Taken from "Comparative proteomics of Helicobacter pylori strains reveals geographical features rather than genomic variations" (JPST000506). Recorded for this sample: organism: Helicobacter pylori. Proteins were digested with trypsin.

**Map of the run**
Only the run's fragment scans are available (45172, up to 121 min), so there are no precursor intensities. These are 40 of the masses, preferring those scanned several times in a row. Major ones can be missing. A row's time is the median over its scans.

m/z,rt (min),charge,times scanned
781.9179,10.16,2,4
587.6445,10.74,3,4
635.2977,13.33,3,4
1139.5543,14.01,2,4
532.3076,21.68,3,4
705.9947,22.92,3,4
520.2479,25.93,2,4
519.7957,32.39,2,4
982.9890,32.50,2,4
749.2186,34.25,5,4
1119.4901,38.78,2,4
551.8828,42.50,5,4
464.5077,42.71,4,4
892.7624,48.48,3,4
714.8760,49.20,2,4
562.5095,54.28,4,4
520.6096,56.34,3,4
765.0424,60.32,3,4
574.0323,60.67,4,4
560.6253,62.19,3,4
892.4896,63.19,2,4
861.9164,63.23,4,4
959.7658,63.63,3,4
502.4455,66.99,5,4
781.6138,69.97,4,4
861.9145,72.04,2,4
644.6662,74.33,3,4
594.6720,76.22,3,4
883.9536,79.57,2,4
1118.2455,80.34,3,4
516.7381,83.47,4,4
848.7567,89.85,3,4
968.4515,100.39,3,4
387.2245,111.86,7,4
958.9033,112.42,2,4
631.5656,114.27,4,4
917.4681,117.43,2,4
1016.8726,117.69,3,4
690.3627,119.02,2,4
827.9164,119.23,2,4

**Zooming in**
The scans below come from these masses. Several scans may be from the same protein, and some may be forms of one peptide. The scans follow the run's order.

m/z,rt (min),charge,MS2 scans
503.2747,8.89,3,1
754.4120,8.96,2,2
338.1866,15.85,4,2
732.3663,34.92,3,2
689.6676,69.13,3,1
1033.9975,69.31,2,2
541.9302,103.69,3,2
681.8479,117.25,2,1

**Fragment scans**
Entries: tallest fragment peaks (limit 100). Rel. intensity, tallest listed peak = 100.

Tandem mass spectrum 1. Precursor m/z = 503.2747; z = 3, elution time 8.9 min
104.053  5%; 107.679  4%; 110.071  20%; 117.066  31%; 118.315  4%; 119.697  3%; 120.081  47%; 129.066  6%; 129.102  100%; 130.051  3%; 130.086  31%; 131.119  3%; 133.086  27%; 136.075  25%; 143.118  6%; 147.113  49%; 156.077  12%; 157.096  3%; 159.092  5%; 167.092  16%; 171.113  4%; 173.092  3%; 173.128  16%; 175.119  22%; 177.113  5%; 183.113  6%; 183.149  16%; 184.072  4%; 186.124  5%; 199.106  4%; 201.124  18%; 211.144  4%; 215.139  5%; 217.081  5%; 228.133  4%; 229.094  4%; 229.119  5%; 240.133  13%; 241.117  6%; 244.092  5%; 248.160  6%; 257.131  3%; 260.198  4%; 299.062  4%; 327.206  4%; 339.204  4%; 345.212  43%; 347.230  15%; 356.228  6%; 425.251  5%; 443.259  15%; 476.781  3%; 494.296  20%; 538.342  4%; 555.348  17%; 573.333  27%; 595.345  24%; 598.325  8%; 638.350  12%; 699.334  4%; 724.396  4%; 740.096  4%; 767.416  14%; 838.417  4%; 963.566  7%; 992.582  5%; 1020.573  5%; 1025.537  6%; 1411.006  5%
Peak identities:
ion	m/z
b2-H2O(2+)	120.081
y1-H2O	129.102
y1-NH3	130.086
y1	147.113
b2-NH3	240.133
y2	260.198
b3-NH3	339.204
y3	347.230
b3	356.228
b4-H2O	425.251
b4	443.259
y4	494.296
b5-H2O	538.342
y5	595.345
y6	724.396
y7	838.417
Top candidate: KQVSINNETFSLK
Confidence in the match: 0.99
Could also be: nothing close
Source protein: DnaJ domain-containing protein (HGK51_02150, A0ABD7CBY8)

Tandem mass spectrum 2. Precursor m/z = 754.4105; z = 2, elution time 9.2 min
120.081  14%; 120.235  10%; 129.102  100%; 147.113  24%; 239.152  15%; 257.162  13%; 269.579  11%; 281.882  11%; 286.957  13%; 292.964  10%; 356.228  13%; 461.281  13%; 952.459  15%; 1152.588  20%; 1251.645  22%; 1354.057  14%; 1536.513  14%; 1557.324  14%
Peak identities:
ion	m/z
imm(F)	120.081
y1-H2O	129.102
y1	147.113
b2-H2O	239.152
b2	257.162
b3	356.228
y8	952.459
y10	1152.588
y11	1251.645
Top candidate: KQVSINNETFSLK
Confidence in the match: 0.90
Could also be: nothing close
Source protein: DnaJ domain-containing protein (HGK51_02150, A0ABD7CBY8)

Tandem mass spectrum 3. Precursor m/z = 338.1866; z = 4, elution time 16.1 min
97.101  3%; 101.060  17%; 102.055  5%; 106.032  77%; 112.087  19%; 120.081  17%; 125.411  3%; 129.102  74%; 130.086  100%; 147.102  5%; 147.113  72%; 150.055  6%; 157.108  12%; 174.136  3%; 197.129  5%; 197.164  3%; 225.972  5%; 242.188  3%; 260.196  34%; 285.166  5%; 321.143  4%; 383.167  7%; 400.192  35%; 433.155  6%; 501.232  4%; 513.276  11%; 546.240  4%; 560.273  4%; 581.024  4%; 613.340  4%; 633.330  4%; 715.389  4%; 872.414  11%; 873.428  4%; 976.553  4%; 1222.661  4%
Peak identities: no assignments
Top candidate: not identified

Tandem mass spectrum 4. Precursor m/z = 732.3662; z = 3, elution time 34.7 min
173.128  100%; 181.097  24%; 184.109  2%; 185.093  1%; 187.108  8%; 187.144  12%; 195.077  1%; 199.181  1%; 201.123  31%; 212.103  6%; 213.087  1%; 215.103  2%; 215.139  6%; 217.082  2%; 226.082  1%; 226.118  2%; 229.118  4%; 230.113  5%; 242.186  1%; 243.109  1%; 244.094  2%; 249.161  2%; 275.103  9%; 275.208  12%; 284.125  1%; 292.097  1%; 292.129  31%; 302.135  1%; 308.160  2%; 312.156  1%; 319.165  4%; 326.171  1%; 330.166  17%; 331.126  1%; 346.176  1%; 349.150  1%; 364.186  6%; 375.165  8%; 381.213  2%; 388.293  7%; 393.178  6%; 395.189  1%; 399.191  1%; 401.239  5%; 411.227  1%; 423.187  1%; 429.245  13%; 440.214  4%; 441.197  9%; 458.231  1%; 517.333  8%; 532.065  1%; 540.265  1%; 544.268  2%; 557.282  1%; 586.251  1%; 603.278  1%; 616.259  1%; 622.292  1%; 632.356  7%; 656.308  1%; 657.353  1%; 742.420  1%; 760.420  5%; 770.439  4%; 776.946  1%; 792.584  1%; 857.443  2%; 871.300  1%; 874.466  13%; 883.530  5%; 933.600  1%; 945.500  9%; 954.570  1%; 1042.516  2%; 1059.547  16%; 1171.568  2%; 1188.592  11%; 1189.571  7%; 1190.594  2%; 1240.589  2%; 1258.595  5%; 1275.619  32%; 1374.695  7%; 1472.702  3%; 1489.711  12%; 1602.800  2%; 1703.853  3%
Peak identities:
ion	m/z
a2	173.128
VS internal	187.108
TL-CO internal	187.144
b2	201.123
QT-H2O internal	212.103
DV internal	215.103
TL internal	215.139
SE internal	217.082
EN-H2O internal	226.082
LD internal	229.118
QT internal	230.113
IK internal	242.186
NQ internal	243.109
EN internal	244.094
y2	275.208
DVS-H2O internal	284.125
YQ internal	292.129
DVS internal	302.135
TLD-H2O internal	312.156
TLD internal	330.166
SEN internal	331.126
b3-H2O	346.176
b3	364.186
YQT-H2O internal	375.165
y3	388.293
YQT internal	393.178
y4	517.333
y5	632.356
y6-H2O	742.420
y6	760.420
y7-NH3	857.443
y7	874.466
y8	945.500
y9-NH3	1042.516
y9	1059.547
y10-NH3	1171.568
y10	1188.592
y11-NH3	1258.595
y11	1275.619
y12	1374.695
y13-NH3	1472.702
y13	1489.711
y14	1602.800
y15	1703.853
Top candidate: SLYQTLDVSENANQDEIKK
Confidence in the match: 0.99
Could also be: nothing close
Source protein: DnaJ domain-containing protein (HGK51_02150, A0ABD7CBY8)

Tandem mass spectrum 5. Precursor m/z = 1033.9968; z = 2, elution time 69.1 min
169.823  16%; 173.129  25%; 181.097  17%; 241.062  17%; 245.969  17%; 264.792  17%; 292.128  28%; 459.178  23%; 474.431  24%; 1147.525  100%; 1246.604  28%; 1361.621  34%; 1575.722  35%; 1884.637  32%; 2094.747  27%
Relative to scan 4, the neutral mass is about 128.10 Da lighter. Moved by the same mass: that scan's y11 to 1147.525 (y10 here), y12 to 1246.604 (y11 here), y13 to 1361.621 (y12 here), y15 to 1575.722 (y14 here).
Peak identities:
ion	m/z
a2	173.129
YQ internal	292.128
y10	1147.525
y11	1246.604
y12	1361.621
y14	1575.722
Top candidate: SLYQTLDVSENANQDEIK
Confidence in the match: 0.60
Could also be: nothing close
Source protein: DnaJ domain-containing protein (HGK51_02150, A0ABD7CBY8), if the peptide is right

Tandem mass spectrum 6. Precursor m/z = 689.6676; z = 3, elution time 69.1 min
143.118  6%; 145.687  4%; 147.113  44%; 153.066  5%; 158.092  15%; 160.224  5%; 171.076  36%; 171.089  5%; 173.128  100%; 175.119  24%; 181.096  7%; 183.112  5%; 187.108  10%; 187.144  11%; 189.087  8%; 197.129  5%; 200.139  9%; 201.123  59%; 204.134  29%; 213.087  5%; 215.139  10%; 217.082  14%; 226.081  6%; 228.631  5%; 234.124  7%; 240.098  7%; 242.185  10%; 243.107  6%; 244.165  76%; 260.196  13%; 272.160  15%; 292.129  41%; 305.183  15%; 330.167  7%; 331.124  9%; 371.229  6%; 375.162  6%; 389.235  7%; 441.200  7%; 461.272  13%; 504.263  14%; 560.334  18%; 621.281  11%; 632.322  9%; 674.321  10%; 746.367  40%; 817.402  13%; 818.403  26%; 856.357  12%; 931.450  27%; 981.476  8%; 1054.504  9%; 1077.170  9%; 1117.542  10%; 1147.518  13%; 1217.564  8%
Against scan 4, this peptide measures about 128.10 Da lighter. The peaks in common include that scan's b2. Moved by the same mass: scan 4's y2 to 147.113 (y1 here), y3 to 260.196 (y2 here), y4 to 389.235 (y3 here), y5 to 504.263 (y4 here), y6 to 632.322 (y5 here).
Peak identities:
ion	m/z
y1	147.113
a2	173.128
b2-H2O	183.112
b2	201.123
y2-H2O	242.185
y2	260.196
TLD internal	330.167
SEN internal	331.124
y3-H2O	371.229
y3	389.235
y4	504.263
y5	632.322
y6	746.367
y7	817.402
y8	931.450
y17-H2O(2+)	981.476
y10	1147.518
Top candidate: SLYQTLDVSENANQDEIK
Confidence in the match: 0.99
Could also be: nothing close
Source protein: DnaJ domain-containing protein (HGK51_02150, A0ABD7CBY8)

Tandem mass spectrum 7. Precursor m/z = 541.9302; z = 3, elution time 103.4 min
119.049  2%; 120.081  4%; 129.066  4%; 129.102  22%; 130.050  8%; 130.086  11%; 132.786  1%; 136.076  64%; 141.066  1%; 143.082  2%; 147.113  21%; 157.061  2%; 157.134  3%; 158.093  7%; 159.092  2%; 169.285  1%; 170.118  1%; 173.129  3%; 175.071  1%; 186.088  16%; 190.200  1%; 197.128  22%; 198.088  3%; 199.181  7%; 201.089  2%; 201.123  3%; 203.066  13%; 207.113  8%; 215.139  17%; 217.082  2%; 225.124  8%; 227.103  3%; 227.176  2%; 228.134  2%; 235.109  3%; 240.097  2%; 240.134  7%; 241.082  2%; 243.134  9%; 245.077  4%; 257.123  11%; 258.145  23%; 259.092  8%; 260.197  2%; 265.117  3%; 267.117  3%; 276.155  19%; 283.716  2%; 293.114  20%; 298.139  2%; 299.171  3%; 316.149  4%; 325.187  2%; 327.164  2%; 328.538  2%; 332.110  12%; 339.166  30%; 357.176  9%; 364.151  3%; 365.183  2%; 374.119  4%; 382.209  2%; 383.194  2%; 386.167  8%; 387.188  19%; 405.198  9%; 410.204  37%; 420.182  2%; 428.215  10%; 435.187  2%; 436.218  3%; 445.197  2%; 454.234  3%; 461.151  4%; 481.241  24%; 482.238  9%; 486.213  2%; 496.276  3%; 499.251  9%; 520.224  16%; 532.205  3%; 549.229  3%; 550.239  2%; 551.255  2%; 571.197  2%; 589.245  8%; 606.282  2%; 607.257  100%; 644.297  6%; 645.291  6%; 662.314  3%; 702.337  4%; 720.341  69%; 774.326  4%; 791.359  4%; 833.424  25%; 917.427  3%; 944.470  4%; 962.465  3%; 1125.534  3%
Peak identities:
ion	m/z
y1-H2O	129.102
y1-NH3	130.086
imm(Y)	136.076
AA internal	143.082
y1	147.113
NA-CO internal	158.093
LS-CO internal	173.129
SD-CO internal	175.071
NA internal	186.088
IL-CO internal	199.181
LS internal	201.123
SD internal	203.066
AY-CO internal	207.113
a2	215.139
DE-CO internal	217.082
b2-H2O	225.124
IL internal	227.176
IN internal	228.134
AY internal	235.109
EE-H2O internal	241.082
b2	243.134
DE internal	245.077
NAA internal	257.123
y2-H2O	258.145
EE internal	259.092
YE-CO internal	265.117
y2	276.155
YE internal	293.114
LSD-H2O internal	298.139
INA internal	299.171
LSD internal	316.149
SDE internal	332.110
b3-H2O	339.166
b3	357.176
AYE internal	364.151
DEE internal	374.119
y3-H2O	387.188
y3	405.198
b4-H2O	410.204
b4	428.215
AAYE internal	435.187
SDEE internal	461.151
b5-H2O	481.241
b5	499.251
y4	520.224
y5-H2O	589.245
y5	607.257
b6-H2O	644.297
b6-NH3	645.291
b6	662.314
y6-H2O	702.337
y6	720.341
b7-NH3	774.326
b7	791.359
y7	833.424
y8	962.465
y9	1125.534
Top candidate: EINAAYEILSDEEK
Confidence in the match: 0.99
Could also be: nothing close
Source protein: DnaJ domain-containing protein (HGK51_02150, A0ABD7CBY8)

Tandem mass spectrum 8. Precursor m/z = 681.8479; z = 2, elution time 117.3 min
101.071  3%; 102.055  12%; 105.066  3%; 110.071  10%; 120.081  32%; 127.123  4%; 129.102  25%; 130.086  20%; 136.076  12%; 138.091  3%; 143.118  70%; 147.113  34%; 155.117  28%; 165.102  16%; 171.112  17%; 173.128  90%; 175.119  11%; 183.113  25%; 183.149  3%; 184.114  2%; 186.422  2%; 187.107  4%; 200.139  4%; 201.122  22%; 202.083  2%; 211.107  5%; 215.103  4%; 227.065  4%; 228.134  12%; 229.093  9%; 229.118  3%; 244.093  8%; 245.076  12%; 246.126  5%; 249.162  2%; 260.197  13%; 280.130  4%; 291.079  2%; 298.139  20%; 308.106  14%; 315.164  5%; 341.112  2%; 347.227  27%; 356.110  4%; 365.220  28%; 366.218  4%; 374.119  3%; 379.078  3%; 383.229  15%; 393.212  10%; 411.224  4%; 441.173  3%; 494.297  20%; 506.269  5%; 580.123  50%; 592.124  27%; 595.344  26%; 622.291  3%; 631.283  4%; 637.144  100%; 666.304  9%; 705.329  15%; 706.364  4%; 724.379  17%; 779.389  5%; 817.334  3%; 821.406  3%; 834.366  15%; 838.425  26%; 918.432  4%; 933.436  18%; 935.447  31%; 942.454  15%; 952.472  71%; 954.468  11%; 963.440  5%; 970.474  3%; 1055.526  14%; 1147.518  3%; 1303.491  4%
Relative to scan 1, the neutral mass is about 145.12 Da lighter. Recurring here: scan 1's y1, y2, y3, y4, y5, y6 and y7. Shifted by that mass: scan 1's b3 to 211.107 (b2 here), b4 to 298.139 (b3 here).
Peak identities:
ion	m/z
imm(Q)	101.071
imm(E)	102.055
imm(F)	120.081
y1-H2O	129.102
y1-NH3	130.086
y1	147.113
a2	183.113
b2	211.107
y2	260.197
b3-H2O	280.130
b3	298.139
SIN internal	315.164
y3	347.227
a4	383.229
b4-H2O	393.212
b4	411.224
y4	494.297
y5	595.344
y6	724.379
y7-NH3	821.406
y7	838.425
y8-NH3	935.447
y8	952.472
Top candidate: (pyro)-QVSINNETFSLK
Confidence in the match: 0.99
Could also be: nothing close
Source protein: DnaJ domain-containing protein (HGK51_02150, A0ABD7CBY8)

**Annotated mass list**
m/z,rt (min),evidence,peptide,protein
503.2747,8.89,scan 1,KQVSINNETFSLK,DnaJ domain-containing protein (A0ABD7CBY8)
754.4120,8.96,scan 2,KQVSINNETFSLK,DnaJ domain-containing protein (A0ABD7CBY8)
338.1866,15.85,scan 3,not assigned,-
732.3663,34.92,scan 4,SLYQTLDVSENANQDEIKK,DnaJ domain-containing protein (A0ABD7CBY8)
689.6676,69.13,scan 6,SLYQTLDVSENANQDEIK,DnaJ domain-containing protein (A0ABD7CBY8)
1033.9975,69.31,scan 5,SLYQTLDVSENANQDEIK (uncertain),"DnaJ domain-containing protein (A0ABD7CBY8), if the peptide is right"
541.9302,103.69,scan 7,EINAAYEILSDEEK,DnaJ domain-containing protein (A0ABD7CBY8)
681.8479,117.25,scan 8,(pyro)-QVSINNETFSLK,DnaJ domain-containing protein (A0ABD7CBY8)

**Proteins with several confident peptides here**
- Scans 1, 2, 4, 6, 7 and 8: 5 peptides of DnaJ domain-containing protein (HGK51_02150, A0ABD7CBY8). These scans cover residues 4-22, 47-60 and 146-158 of its 288 residues. Scan 5 may belong here too.